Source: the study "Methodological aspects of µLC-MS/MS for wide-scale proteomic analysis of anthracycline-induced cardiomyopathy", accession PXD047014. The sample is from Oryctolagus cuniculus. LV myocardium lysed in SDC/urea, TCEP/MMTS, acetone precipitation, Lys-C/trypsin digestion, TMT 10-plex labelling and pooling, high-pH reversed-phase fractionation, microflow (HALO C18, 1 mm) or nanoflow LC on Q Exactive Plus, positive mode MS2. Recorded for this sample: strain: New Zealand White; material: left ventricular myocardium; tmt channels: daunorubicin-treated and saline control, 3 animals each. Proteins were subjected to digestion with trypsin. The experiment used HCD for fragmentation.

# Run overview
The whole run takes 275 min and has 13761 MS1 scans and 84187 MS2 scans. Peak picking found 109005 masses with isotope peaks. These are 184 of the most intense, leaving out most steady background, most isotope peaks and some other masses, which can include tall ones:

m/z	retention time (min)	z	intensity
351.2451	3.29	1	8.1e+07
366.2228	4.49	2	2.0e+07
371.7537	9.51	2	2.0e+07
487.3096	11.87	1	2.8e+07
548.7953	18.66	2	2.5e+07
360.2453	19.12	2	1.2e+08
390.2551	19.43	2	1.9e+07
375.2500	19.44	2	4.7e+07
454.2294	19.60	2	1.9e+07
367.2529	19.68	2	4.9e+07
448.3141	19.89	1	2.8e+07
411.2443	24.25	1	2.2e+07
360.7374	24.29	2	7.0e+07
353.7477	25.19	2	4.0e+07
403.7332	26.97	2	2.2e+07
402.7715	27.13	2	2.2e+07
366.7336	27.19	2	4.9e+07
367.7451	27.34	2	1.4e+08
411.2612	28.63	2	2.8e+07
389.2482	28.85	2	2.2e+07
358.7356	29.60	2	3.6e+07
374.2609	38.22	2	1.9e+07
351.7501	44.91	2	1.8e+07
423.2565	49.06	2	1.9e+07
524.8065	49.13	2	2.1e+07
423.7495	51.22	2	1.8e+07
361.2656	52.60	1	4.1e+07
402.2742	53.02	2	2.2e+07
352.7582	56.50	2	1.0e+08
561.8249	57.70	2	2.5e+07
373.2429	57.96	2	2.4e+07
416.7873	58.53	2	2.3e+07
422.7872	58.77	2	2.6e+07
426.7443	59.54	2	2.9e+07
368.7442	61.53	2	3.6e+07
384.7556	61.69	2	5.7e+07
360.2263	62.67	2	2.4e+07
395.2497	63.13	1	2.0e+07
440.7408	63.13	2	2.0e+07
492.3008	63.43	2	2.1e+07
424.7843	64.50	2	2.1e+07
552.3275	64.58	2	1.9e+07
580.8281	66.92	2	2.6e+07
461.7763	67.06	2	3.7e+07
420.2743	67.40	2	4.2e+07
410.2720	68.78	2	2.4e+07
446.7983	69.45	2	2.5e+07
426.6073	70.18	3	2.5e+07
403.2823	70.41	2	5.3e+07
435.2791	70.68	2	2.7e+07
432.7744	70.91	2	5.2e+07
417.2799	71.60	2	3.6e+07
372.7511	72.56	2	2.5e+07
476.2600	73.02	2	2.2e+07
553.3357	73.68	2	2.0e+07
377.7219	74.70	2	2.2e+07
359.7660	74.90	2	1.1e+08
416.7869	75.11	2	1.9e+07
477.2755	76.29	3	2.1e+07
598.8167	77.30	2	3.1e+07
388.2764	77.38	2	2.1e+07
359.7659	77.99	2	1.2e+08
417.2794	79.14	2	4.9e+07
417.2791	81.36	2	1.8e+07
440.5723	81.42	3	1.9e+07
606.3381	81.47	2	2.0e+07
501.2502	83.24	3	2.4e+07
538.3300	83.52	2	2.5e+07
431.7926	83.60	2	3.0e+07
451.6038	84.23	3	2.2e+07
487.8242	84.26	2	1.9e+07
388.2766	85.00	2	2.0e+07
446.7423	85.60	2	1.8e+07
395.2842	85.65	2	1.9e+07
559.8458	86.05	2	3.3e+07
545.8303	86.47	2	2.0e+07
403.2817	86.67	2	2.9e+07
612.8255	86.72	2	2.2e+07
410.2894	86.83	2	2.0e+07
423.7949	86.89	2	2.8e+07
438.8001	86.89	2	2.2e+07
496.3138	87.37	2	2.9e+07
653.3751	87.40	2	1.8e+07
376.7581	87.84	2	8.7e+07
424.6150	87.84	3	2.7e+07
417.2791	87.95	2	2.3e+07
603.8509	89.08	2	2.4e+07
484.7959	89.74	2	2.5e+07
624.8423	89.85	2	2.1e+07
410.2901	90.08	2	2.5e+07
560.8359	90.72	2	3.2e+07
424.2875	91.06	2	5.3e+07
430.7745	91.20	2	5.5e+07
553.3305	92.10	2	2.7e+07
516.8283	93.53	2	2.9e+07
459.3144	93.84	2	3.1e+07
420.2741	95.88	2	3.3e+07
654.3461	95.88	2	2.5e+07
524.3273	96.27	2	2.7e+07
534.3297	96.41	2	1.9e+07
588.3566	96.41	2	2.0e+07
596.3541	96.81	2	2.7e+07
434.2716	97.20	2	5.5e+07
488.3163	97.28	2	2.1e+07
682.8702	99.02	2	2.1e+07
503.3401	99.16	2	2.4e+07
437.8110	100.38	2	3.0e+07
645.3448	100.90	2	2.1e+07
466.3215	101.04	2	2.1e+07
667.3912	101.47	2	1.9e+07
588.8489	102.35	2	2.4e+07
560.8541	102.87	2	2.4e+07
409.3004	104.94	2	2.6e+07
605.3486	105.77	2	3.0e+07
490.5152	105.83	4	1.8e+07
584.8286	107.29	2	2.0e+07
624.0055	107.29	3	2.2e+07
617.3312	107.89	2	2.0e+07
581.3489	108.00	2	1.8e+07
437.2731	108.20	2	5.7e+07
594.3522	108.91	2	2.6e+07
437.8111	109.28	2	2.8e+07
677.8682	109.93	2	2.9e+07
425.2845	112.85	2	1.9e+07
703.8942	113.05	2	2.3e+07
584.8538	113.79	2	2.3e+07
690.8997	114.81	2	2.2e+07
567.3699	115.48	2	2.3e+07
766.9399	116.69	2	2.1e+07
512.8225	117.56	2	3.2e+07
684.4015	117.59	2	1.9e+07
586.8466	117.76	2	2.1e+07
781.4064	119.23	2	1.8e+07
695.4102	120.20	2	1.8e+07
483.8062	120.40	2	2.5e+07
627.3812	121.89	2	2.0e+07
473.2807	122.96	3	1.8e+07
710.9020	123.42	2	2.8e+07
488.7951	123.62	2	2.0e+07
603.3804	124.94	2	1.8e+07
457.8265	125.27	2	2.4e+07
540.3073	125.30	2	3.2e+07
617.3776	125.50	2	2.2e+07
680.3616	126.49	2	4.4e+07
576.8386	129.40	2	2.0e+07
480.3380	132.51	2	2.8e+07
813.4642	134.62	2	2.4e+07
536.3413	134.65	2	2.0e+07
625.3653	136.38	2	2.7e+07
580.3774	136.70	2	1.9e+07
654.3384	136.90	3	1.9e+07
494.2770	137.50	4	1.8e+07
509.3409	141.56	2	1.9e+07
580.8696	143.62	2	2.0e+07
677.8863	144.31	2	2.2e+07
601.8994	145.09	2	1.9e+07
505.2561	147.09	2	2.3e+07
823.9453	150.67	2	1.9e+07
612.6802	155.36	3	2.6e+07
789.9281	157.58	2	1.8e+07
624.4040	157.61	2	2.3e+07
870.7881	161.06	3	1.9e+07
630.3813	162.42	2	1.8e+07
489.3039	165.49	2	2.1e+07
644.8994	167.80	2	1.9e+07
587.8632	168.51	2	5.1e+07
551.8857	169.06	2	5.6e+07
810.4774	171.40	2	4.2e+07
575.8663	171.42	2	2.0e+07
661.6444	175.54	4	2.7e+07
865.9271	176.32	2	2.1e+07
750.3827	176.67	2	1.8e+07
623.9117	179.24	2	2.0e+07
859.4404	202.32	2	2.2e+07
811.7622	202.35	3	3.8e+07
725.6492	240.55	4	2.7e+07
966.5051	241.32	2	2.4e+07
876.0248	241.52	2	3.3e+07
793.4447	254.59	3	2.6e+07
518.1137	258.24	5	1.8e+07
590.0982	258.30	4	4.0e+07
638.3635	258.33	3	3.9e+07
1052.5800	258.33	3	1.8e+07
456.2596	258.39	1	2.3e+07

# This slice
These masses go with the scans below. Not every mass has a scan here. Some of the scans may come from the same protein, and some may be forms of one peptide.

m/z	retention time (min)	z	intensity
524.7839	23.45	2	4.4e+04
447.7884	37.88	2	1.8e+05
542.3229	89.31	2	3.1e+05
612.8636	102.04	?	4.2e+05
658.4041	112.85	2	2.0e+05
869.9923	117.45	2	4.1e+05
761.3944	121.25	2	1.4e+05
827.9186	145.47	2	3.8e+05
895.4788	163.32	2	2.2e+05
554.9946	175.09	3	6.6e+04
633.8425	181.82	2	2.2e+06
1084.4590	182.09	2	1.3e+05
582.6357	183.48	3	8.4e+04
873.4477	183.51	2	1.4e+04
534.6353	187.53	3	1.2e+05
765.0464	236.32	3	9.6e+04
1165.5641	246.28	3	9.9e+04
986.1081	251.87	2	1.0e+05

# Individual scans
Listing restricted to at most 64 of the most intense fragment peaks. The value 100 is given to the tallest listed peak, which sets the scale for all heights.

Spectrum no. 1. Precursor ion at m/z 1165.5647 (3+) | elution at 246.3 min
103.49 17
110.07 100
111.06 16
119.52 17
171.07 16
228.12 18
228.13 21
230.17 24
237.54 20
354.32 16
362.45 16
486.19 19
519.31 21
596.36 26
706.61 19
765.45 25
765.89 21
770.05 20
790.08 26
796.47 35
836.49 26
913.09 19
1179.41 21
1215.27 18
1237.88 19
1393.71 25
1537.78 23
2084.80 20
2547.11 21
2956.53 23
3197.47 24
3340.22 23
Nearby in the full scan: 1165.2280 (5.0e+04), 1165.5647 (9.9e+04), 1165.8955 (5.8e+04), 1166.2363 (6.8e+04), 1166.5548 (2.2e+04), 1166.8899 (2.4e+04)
Sequence: [TMT6plex]-AAFFVALDEEAHC[Methylthio]YNPEDEASLSLYGK[TMT6plex] picked at isotope +1
P(correct): 90%
From: Carnitine O-palmitoyltransferase 1, muscle isoform (CPT1B, A0A5F9DHN6)
Assignments:
596.36 → y3
796.47 → y5
1537.78 → y12
519.31 → b3
765.45 → b5
836.49 → b6
1393.71 → b11
765.89 → b12++
110.07 → H immonium
230.17 → whole tag

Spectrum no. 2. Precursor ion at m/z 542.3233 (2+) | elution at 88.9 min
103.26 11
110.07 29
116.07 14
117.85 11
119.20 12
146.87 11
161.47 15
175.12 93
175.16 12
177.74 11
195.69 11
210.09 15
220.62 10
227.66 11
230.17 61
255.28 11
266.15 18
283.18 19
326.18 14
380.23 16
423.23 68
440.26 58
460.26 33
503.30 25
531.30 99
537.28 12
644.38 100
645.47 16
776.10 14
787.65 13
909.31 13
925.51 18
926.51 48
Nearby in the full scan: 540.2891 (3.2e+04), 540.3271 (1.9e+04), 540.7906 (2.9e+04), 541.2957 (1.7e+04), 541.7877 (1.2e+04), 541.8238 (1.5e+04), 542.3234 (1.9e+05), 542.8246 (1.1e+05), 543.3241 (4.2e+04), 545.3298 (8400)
Sequence: [TMT6plex]-TEALPPAR
P(correct): 90%
From: NADH dehydrogenase [ubiquinone] 1 beta subcomplex subunit 9 (NDUFB9, G1TQG1)
Assignments:
175.12 → y1
440.26 → y4
460.26 → b2
531.30 → b3
644.38 → b4
326.18 → y3-NH3
423.23 → y4-NH3
503.30 → a3
266.15 → int PPA
230.17 → whole tag

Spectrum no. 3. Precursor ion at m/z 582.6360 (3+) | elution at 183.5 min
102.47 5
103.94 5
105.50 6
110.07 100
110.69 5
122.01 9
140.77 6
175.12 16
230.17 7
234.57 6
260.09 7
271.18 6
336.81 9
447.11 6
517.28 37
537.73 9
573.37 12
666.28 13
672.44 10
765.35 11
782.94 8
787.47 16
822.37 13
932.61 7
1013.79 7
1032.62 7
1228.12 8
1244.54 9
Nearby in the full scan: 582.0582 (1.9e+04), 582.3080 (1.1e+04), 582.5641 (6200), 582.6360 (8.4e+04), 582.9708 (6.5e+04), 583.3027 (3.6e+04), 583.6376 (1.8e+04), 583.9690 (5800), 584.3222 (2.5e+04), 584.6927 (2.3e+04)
Sequence: [TMT6plex]-ATDC[Methylthio]VGHDVATLLR
P(correct): 99%
From: hexokinase (HK1, G1SRI8)
Assignments:
175.12 → y1
573.37 → y5
672.44 → y6
787.47 → y7
517.28 → b3
666.28 → b4
765.35 → b5
822.37 → b6
537.73 → b8++
271.18 → y2-NH3
110.07 → H immonium
230.17 → whole tag

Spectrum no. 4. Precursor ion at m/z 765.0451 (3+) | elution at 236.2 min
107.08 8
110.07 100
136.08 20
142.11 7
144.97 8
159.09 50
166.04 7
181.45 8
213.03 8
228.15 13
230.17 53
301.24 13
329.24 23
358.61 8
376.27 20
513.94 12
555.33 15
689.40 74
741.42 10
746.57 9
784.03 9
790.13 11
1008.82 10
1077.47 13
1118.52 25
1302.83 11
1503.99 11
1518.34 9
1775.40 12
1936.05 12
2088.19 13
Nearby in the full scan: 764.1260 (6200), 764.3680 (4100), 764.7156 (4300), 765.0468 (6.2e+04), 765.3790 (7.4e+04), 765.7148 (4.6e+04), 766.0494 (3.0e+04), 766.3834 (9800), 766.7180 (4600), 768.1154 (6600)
Sequence: [TMT6plex]-VPEWC[Methylthio]LDYWHPSEK[TMT6plex]
P(correct): 90%
From: NADH dehydrogenase [ubiquinone] 1 beta subcomplex subunit 9 (NDUFB9, G1TQG1)
Assignments:
376.27 → y1
689.40 → y4
329.24 → b1
555.33 → b3
741.42 → b4
1118.52 → b7
301.24 → a1
110.07 → H immonium
136.08 → Y immonium
159.09 → W immonium
230.17 → whole tag

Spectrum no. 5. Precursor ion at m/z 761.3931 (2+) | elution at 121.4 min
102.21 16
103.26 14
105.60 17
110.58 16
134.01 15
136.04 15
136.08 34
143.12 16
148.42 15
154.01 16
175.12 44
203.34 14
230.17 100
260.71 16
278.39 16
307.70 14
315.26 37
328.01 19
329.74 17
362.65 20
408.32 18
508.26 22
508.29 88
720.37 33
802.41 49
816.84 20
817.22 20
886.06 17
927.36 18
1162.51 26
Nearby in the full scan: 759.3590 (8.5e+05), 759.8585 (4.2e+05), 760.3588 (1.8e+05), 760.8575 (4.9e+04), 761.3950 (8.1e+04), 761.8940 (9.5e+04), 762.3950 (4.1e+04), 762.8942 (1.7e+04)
Sequence: [TMT6plex]-ISQEDPDYGIR
P(correct): 90%
From: Catalase (CAT, A0A5F9C2R4)
Assignments:
175.12 → y1
508.29 → y4
720.37 → y6
802.41 → b5
1162.51 → y10-NH3
315.26 → a1
136.08 → Y immonium
230.17 → whole tag

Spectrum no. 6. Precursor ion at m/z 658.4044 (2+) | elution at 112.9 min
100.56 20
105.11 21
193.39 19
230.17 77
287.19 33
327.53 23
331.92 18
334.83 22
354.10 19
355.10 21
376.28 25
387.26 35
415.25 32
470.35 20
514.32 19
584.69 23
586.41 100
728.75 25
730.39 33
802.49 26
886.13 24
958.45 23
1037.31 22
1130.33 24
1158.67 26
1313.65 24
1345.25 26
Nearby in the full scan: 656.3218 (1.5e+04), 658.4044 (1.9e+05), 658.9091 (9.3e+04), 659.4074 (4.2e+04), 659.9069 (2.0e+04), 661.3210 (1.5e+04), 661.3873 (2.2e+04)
Sequence: [TMT6plex]-GQVSEPLK[TMT6plex]
P(correct): 98%
From: hexokinase (HK1, G1SRI8)
Assignments:
376.28 → y1
586.41 → y3
802.49 → y5
287.19 → b1
415.25 → b2
514.32 → b3
730.39 → b5
387.26 → a2
230.17 → whole tag

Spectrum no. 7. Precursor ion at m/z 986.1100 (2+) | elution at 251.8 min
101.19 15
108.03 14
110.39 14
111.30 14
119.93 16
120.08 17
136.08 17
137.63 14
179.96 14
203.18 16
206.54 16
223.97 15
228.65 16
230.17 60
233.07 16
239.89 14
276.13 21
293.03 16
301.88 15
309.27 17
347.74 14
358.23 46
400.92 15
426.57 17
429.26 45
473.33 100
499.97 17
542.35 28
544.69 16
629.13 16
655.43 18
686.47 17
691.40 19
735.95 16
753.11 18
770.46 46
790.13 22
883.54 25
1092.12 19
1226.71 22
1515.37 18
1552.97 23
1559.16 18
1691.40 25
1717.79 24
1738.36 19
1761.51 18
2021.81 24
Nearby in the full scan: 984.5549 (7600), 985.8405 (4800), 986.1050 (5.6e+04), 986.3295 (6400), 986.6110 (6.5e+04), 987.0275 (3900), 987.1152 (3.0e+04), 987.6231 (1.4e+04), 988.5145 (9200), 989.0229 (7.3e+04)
Sequence: [TMT6plex]-QALLDIAGLFQVPK[TMT6plex]
P(correct): 99%
From: Carnitine O-palmitoyltransferase 1, muscle isoform (CPT1B, A0A5F9DHN6)
Assignments:
473.33 → y2
358.23 → b1
429.26 → b2
542.35 → b3
655.43 → b4
770.46 → b5
883.54 → b6
120.08 → F immonium
230.17 → whole tag

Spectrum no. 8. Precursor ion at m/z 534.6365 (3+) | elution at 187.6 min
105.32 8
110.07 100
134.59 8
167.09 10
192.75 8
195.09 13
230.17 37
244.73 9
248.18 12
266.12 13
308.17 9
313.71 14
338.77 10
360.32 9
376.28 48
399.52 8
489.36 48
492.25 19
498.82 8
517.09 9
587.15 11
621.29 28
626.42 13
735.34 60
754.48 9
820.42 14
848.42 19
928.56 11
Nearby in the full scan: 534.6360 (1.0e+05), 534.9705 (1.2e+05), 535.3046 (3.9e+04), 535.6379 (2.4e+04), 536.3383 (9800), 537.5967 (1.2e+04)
Sequence: [TMT6plex]-LC[Methylthio]ENIAGHLK[TMT6plex]
P(correct): 99%
From: Catalase (CAT, A0A5F9C2R4)
Assignments:
376.28 → y1
489.36 → y2
626.42 → y3
313.71 → y3++
754.48 → y5
492.25 → b2
621.29 → b3
735.34 → b4
848.42 → b5
820.42 → a5
167.09 → int GH-CO
195.09 → int GH
266.12 → int AGH
308.17 → int GHL
110.07 → H immonium
230.17 → whole tag

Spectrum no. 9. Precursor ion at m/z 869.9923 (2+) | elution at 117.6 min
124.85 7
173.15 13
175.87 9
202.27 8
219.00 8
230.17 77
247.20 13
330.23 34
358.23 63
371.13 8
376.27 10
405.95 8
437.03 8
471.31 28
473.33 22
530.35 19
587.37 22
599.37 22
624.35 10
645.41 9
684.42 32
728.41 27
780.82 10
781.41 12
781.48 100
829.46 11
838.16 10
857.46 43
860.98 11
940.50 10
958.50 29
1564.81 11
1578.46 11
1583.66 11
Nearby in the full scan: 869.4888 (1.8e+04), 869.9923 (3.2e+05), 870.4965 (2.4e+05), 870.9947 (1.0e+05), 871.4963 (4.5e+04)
Sequence: [TMT6plex]-QLQEETPPGGPK[TMT6plex]
P(correct): 99%
From: NADH dehydrogenase [ubiquinone] 1 beta subcomplex subunit 9 (NDUFB9, G1TQG1)
Assignments:
376.27 → y1
473.33 → y2
530.35 → y3
587.37 → y4
684.42 → y5
781.48 → y6
358.23 → b1
471.31 → b2
599.37 → b3
728.41 → b4
857.46 → b5
958.50 → b6
940.50 → b6-H2O
330.23 → a1
829.46 → a5
860.98 → prec-H2O++
230.17 → whole tag

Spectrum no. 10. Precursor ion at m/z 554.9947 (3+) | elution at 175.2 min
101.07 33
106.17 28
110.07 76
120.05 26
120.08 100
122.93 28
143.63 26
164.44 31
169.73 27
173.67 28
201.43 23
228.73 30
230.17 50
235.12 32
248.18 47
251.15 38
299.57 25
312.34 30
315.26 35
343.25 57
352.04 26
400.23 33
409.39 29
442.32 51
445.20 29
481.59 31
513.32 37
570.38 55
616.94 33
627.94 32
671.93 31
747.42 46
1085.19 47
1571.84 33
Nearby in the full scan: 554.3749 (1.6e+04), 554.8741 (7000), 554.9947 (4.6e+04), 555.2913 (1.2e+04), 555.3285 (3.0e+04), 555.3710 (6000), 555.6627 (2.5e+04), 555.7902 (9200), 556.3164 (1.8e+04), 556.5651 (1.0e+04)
Sequence: [TMT6plex]-LVQFQAPHLAGPR
P(correct): 90%
From: Fumarylacetoacetate hydrolase domain containing 2A (FAHD2A, G1TPZ3)
Assignments:
400.23 → y4
513.32 → y5
747.42 → y7
343.25 → b1
442.32 → b2
570.38 → b3
315.26 → a1
101.07 → Q immonium
110.07 → H immonium
120.08 → F immonium
230.17 → whole tag

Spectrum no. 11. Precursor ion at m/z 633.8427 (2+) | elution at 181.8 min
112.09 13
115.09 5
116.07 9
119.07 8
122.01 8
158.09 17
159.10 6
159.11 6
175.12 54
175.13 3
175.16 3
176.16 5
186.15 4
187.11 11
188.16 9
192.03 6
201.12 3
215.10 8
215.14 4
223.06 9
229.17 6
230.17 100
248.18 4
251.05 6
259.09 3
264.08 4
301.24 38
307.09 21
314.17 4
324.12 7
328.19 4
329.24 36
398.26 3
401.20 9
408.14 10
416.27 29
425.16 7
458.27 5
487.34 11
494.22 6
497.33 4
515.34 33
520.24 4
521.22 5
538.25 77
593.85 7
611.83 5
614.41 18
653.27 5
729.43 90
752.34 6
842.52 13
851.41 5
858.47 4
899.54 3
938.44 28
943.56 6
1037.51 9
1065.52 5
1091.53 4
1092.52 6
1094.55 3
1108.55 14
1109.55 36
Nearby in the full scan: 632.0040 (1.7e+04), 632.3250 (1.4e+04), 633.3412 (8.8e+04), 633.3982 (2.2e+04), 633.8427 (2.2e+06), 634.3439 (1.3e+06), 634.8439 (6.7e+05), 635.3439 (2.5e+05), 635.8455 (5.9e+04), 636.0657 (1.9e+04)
Sequence: [TMT6plex]-VASLELTC[Methylthio]R
P(correct): 45%
Assignments:
175.12 → y1
324.12 → y2
425.16 → y3
538.25 → y4
938.44 → y8
329.24 → b1
729.43 → b5
842.52 → b6
943.56 → b7
158.09 → y1-NH3
307.09 → y2-NH3
408.14 → y3-NH3
520.24 → y4-H2O
521.22 → y4-NH3
301.24 → a1
201.12 → int SL
215.14 → int LT
223.06 → int TC[Methylthio]-CO
251.05 → int TC[Methylthio]
401.20 → int ASLE
112.09 → R-NH3 immonium
230.17 → whole tag

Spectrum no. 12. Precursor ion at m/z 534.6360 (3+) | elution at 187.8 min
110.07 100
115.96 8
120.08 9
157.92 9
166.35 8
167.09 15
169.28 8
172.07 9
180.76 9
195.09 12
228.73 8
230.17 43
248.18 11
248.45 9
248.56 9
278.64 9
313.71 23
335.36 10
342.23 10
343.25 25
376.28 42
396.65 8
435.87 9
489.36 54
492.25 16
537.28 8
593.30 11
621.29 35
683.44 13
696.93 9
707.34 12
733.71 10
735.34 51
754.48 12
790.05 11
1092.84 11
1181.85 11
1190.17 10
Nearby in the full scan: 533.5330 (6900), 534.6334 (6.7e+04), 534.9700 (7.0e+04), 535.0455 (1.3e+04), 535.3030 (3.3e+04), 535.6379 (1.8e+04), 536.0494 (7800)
The same precursor as scan 8 and at about the same time. The peaks in common include scan 8's b2, b3, b4, y1, y2, y3++ and y5.
Sequence: [TMT6plex]-LC[Methylthio]ENIAGHLK[TMT6plex]
P(correct): 99%
From: Catalase (CAT, A0A5F9C2R4)
Assignments:
376.28 → y1
489.36 → y2
313.71 → y3++
683.44 → y4
342.23 → y4++
754.48 → y5
343.25 → b1
492.25 → b2
621.29 → b3
735.34 → b4
593.30 → a3
707.34 → a4
167.09 → int GH-CO
195.09 → int GH
110.07 → H immonium
230.17 → whole tag

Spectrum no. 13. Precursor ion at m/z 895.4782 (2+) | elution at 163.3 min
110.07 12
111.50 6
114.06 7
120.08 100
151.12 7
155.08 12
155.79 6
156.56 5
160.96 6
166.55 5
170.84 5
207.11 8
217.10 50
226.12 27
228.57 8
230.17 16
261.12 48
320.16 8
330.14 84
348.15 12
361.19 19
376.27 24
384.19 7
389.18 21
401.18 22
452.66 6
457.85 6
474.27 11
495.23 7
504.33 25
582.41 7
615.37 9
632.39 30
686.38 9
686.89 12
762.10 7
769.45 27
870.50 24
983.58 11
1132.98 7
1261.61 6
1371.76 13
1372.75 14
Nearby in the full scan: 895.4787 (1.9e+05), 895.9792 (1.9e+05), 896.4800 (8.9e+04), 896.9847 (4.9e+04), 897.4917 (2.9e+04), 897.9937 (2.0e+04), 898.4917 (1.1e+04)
Sequence: [Acetyl]-AFSAPGAYLTHQQK[TMT6plex]
P(correct): 99%
From: NADH dehydrogenase [ubiquinone] 1 beta subcomplex subunit 9 (NDUFB9, G1TQG1)
Assignments:
376.27 → y1
504.33 → y2
632.39 → y3
769.45 → y4
870.50 → y5
983.58 → y6
1371.76 → y10
686.38 → y10++
114.06 → b1
261.12 → b2
348.15 → b3
615.37 → y3-NH3
330.14 → b3-H2O
401.18 → b4-H2O
320.16 → a3
155.08 → int PG
226.12 → int APG
389.18 → int PGAY
495.23 → int THQQ
110.07 → H immonium
120.08 → F immonium
230.17 → whole tag
686.89 → y10++ M+1
1372.75 → y10 M+1

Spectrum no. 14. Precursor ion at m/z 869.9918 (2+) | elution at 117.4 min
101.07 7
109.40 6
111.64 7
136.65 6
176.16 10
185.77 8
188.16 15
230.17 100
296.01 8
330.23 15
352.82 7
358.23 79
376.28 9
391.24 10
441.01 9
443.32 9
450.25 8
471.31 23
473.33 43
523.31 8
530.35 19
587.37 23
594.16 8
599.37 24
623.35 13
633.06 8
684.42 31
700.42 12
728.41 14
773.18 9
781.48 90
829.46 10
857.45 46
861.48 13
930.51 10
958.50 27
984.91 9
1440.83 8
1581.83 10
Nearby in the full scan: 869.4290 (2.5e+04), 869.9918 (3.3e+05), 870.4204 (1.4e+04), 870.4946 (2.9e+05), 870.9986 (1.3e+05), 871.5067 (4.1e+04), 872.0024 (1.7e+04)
Same precursor as scan 9 and at about the same time. Recurring here: that scan's b5, b6, y1, y2, y3, y4, y5 and y6.
Sequence: [TMT6plex]-QLQEETPPGGPK[TMT6plex]
P(correct): 99%
From: NADH dehydrogenase [ubiquinone] 1 beta subcomplex subunit 9 (NDUFB9, G1TQG1)
Assignments:
376.28 → y1
473.33 → y2
530.35 → y3
587.37 → y4
684.42 → y5
781.48 → y6
391.24 → y6++
358.23 → b1
471.31 → b2
599.37 → b3
728.41 → b4
857.45 → b5
958.50 → b6
330.23 → a1
443.32 → a2
700.42 → a4
829.46 → a5
930.51 → a6
861.48 → prec-NH3++
101.07 → Q immonium
230.17 → whole tag

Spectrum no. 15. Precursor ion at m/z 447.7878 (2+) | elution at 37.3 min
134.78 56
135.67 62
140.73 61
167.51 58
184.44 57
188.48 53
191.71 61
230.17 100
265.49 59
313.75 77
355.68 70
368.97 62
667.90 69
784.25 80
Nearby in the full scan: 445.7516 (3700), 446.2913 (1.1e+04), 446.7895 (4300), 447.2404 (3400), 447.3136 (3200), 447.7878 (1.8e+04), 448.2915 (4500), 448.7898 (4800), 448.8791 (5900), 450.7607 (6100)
Sequence: no confident match

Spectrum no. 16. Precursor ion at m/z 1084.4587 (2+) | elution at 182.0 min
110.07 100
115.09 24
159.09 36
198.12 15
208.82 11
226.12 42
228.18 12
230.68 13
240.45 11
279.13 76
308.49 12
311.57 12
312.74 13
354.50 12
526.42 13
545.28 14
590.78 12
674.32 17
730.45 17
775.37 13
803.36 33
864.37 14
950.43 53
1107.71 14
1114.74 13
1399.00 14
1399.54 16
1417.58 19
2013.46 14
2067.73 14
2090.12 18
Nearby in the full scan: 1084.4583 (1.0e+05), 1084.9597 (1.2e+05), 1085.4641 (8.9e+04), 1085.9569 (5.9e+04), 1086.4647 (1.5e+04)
Sequence: [TMT6plex]-DAEEEFWC[Methylthio]NQHPQPY
P(correct): 90%
From: NADH dehydrogenase [ubiquinone] 1 beta subcomplex subunit 9 (NDUFB9, G1TQG1)
Assignments:
279.13 → y2
545.28 → b3
674.32 → b4
803.36 → b5
950.43 → b6
1399.54 → b9
775.37 → a5
198.12 → int PQ-CO
226.12 → int PQ
110.07 → H immonium
159.09 → W immonium

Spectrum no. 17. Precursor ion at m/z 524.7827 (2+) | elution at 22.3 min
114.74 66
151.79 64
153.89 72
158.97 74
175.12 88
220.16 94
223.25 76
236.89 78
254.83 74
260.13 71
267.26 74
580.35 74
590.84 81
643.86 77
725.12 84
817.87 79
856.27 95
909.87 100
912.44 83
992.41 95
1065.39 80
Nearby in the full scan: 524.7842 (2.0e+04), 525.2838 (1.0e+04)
Sequence: no confident match

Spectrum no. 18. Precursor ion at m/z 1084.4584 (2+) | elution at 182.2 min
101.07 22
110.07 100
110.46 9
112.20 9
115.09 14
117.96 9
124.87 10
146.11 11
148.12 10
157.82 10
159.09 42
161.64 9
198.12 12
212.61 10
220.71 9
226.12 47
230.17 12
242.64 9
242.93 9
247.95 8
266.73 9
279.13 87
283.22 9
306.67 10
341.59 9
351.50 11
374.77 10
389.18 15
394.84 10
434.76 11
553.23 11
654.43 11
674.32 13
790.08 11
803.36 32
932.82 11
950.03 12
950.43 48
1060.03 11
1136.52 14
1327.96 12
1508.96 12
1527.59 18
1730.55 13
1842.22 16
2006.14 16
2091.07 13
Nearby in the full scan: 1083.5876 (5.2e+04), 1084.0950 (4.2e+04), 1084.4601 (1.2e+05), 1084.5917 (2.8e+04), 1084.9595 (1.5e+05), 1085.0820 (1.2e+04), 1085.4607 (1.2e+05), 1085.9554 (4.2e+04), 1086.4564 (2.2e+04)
Same precursor as scan 16 and at about the same time. Shared peaks include scan 16's b4, b5, b6 and y2.
Sequence: [TMT6plex]-DAEEEFWC[Methylthio]NQHPQPY
P(correct): 85%
From: NADH dehydrogenase [ubiquinone] 1 beta subcomplex subunit 9 (NDUFB9, G1TQG1)
Assignments:
279.13 → y2
674.32 → b4
803.36 → b5
950.43 → b6
1136.52 → b7
389.18 → y3-H2O
198.12 → int PQ-CO
226.12 → int PQ
101.07 → Q immonium
110.07 → H immonium
159.09 → W immonium
230.17 → whole tag

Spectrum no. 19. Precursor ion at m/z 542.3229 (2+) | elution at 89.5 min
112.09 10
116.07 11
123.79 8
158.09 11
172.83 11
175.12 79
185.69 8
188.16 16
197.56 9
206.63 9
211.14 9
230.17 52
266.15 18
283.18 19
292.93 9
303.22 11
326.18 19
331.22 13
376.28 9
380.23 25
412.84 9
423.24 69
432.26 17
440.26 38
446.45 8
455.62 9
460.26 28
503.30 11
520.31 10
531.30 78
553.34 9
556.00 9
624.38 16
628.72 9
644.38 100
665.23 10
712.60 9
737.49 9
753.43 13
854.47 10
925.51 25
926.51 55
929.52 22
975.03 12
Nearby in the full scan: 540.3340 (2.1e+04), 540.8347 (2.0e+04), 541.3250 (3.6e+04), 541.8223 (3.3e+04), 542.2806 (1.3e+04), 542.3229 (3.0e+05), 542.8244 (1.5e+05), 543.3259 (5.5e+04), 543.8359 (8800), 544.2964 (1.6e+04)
The same precursor as scan 2. Recurring here: scan 2's b2, b3, b4, y1 and y4.
Sequence: [TMT6plex]-TEALPPAR
P(correct): 99%
From: NADH dehydrogenase [ubiquinone] 1 beta subcomplex subunit 9 (NDUFB9, G1TQG1)
Assignments:
175.12 → y1
440.26 → y4
553.34 → y5
624.38 → y6
753.43 → y7
331.22 → b1
460.26 → b2
531.30 → b3
644.38 → b4
158.09 → y1-NH3
326.18 → y3-NH3
423.24 → y4-NH3
303.22 → a1
432.26 → a2
503.30 → a3
211.14 → int LP
266.15 → int PPA
112.09 → R-NH3 immonium
230.17 → whole tag

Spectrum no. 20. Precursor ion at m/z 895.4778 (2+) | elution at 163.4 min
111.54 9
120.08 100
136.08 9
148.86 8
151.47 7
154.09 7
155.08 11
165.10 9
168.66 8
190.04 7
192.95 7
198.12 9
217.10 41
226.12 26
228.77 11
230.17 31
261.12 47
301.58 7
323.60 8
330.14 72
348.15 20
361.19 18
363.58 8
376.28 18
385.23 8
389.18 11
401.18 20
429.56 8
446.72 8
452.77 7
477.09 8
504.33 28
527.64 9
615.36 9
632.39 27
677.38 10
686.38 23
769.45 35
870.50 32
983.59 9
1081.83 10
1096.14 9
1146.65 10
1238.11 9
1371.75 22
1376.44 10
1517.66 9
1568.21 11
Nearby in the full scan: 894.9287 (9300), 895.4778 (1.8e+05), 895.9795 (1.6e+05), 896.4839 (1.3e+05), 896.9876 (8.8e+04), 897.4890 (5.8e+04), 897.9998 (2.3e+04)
The same precursor as scan 13 and at about the same time. The peaks in common include that scan's y1, y2, y3, y4, y5, y6, y10 and y10++.
Sequence: [Acetyl]-AFSAPGAYLTHQQK[TMT6plex]
P(correct): 99%
From: NADH dehydrogenase [ubiquinone] 1 beta subcomplex subunit 9 (NDUFB9, G1TQG1)
Assignments:
376.28 → y1
504.33 → y2
632.39 → y3
769.45 → y4
870.50 → y5
983.59 → y6
1146.65 → y7
1371.75 → y10
686.38 → y10++
261.12 → b2
348.15 → b3
615.36 → y3-NH3
677.38 → y10-H2O++
330.14 → b3-H2O
401.18 → b4-H2O
155.08 → int PG
226.12 → int APG
389.18 → int PGAY
120.08 → F immonium
136.08 → Y immonium
230.17 → whole tag

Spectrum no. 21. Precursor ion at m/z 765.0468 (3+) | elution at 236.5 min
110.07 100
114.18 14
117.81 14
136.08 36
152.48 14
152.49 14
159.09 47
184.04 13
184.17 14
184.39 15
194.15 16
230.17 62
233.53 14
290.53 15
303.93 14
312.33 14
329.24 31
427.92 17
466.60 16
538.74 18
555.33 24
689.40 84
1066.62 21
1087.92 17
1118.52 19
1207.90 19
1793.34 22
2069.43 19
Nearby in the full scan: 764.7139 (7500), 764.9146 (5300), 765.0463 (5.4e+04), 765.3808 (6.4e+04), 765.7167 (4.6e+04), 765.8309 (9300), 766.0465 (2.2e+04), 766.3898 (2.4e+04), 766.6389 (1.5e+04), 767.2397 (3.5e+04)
Same precursor as scan 4 and at about the same time. Shared peaks include scan 4's b1, b3, b7 and y4.
Sequence: [TMT6plex]-VPEWC[Methylthio]LDYWHPSEK[TMT6plex]
P(correct): 90%
From: NADH dehydrogenase [ubiquinone] 1 beta subcomplex subunit 9 (NDUFB9, G1TQG1)
Assignments:
689.40 → y4
329.24 → b1
555.33 → b3
1118.52 → b7
110.07 → H immonium
136.08 → Y immonium
159.09 → W immonium
230.17 → whole tag

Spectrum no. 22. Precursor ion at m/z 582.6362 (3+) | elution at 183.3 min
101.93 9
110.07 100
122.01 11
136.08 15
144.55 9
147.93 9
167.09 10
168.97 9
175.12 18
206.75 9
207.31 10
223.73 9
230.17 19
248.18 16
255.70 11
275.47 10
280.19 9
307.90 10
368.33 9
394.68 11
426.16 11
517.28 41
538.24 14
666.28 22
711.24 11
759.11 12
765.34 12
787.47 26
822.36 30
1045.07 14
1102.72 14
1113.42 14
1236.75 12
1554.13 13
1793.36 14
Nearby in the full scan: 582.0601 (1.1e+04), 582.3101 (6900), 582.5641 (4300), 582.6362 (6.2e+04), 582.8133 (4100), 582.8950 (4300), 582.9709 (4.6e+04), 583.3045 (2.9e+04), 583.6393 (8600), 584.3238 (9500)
The same precursor as scan 3 and at about the same time. Shared peaks include scan 3's b3, b4, b5, b6, y1 and y7.
Sequence: [TMT6plex]-ATDC[Methylthio]VGHDVATLLR
P(correct): 90%
From: hexokinase (HK1, G1SRI8)
Assignments:
175.12 → y1
787.47 → y7
517.28 → b3
666.28 → b4
765.34 → b5
822.36 → b6
110.07 → H immonium
230.17 → whole tag

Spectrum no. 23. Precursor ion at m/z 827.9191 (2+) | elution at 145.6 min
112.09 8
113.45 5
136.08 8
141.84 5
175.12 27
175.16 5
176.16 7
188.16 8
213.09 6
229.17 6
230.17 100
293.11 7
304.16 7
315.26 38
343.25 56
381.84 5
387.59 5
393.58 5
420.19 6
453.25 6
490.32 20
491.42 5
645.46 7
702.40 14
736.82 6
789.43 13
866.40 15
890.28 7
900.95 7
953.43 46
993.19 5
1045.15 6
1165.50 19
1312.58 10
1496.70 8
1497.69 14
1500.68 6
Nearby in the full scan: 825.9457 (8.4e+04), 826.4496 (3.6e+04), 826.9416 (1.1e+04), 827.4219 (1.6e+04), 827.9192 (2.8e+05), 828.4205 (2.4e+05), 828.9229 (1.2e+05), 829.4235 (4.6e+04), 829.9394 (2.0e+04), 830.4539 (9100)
Sequence: [TMT6plex]-IFPDSPGGTSYER
P(correct): 99%
From: NADH dehydrogenase [ubiquinone] 1 beta subcomplex subunit 9 (NDUFB9, G1TQG1)
Assignments:
175.12 → y1
304.16 → y2
866.40 → y8
953.43 → y9
1165.50 → y11
1312.58 → y12
343.25 → b1
490.32 → b2
702.40 → b4
789.43 → b5
315.26 → a1
213.09 → int PD
293.11 → int YE
112.09 → R-NH3 immonium
136.08 → Y immonium
230.17 → whole tag

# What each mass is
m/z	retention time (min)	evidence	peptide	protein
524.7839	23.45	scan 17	not assigned	-
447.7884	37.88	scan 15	not assigned	-
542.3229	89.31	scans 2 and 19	[TMT6plex]-TEALPPAR	NDUFB9
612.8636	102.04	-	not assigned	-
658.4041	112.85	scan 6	[TMT6plex]-GQVSEPLK[TMT6plex]	HK1
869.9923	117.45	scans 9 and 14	[TMT6plex]-QLQEETPPGGPK[TMT6plex]	NDUFB9
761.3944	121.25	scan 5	[TMT6plex]-ISQEDPDYGIR	CAT
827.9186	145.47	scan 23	[TMT6plex]-IFPDSPGGTSYER	NDUFB9
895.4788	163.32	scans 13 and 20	[Acetyl]-AFSAPGAYLTHQQK[TMT6plex]	NDUFB9
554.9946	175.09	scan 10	[TMT6plex]-LVQFQAPHLAGPR	FAHD2A
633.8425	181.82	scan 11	[TMT6plex]-VASLELTC[Methylthio]R (only a guess)	-
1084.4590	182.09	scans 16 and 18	[TMT6plex]-DAEEEFWC[Methylthio]NQHPQPY	NDUFB9
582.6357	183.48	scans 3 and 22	[TMT6plex]-ATDC[Methylthio]VGHDVATLLR	HK1
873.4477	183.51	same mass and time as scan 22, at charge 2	[TMT6plex]-ATDC[Methylthio]VGHDVATLLR	HK1
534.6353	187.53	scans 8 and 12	[TMT6plex]-LC[Methylthio]ENIAGHLK[TMT6plex]	CAT
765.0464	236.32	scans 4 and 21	[TMT6plex]-VPEWC[Methylthio]LDYWHPSEK[TMT6plex]	NDUFB9
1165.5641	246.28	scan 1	[TMT6plex]-AAFFVALDEEAHC[Methylthio]YNPEDEASLSLYGK[TMT6plex] picked at isotope +1	CPT1B
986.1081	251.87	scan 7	[TMT6plex]-QALLDIAGLFQVPK[TMT6plex]	CPT1B

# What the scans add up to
- Scans 1 and 7: 2 peptides of Carnitine O-palmitoyltransferase 1, muscle isoform (CPT1B, A0A5F9DHN6). These scans cover residues 138-164 and 479-492 of its 495 residues.
- Scans 2, 4, 9, 13, 14, 16, 18, 19, 20, 21 and 23: 6 peptides of NADH dehydrogenase [ubiquinone] 1 beta subcomplex subunit 9 (NDUFB9, G1TQG1). These scans cover residues 2-15, 96-123, 129-142 and 169-188 of its 209 residues.
- Scans 3, 6 and 22: 2 peptides of hexokinase (HK1, G1SRI8). These scans cover residues 629-642 and 774-781 of its 921 residues.
- Scans 5, 8 and 12: 2 peptides of Catalase (CAT, A0A5F9C2R4). These scans cover residues 265-275 and 471-480 of its 539 residues.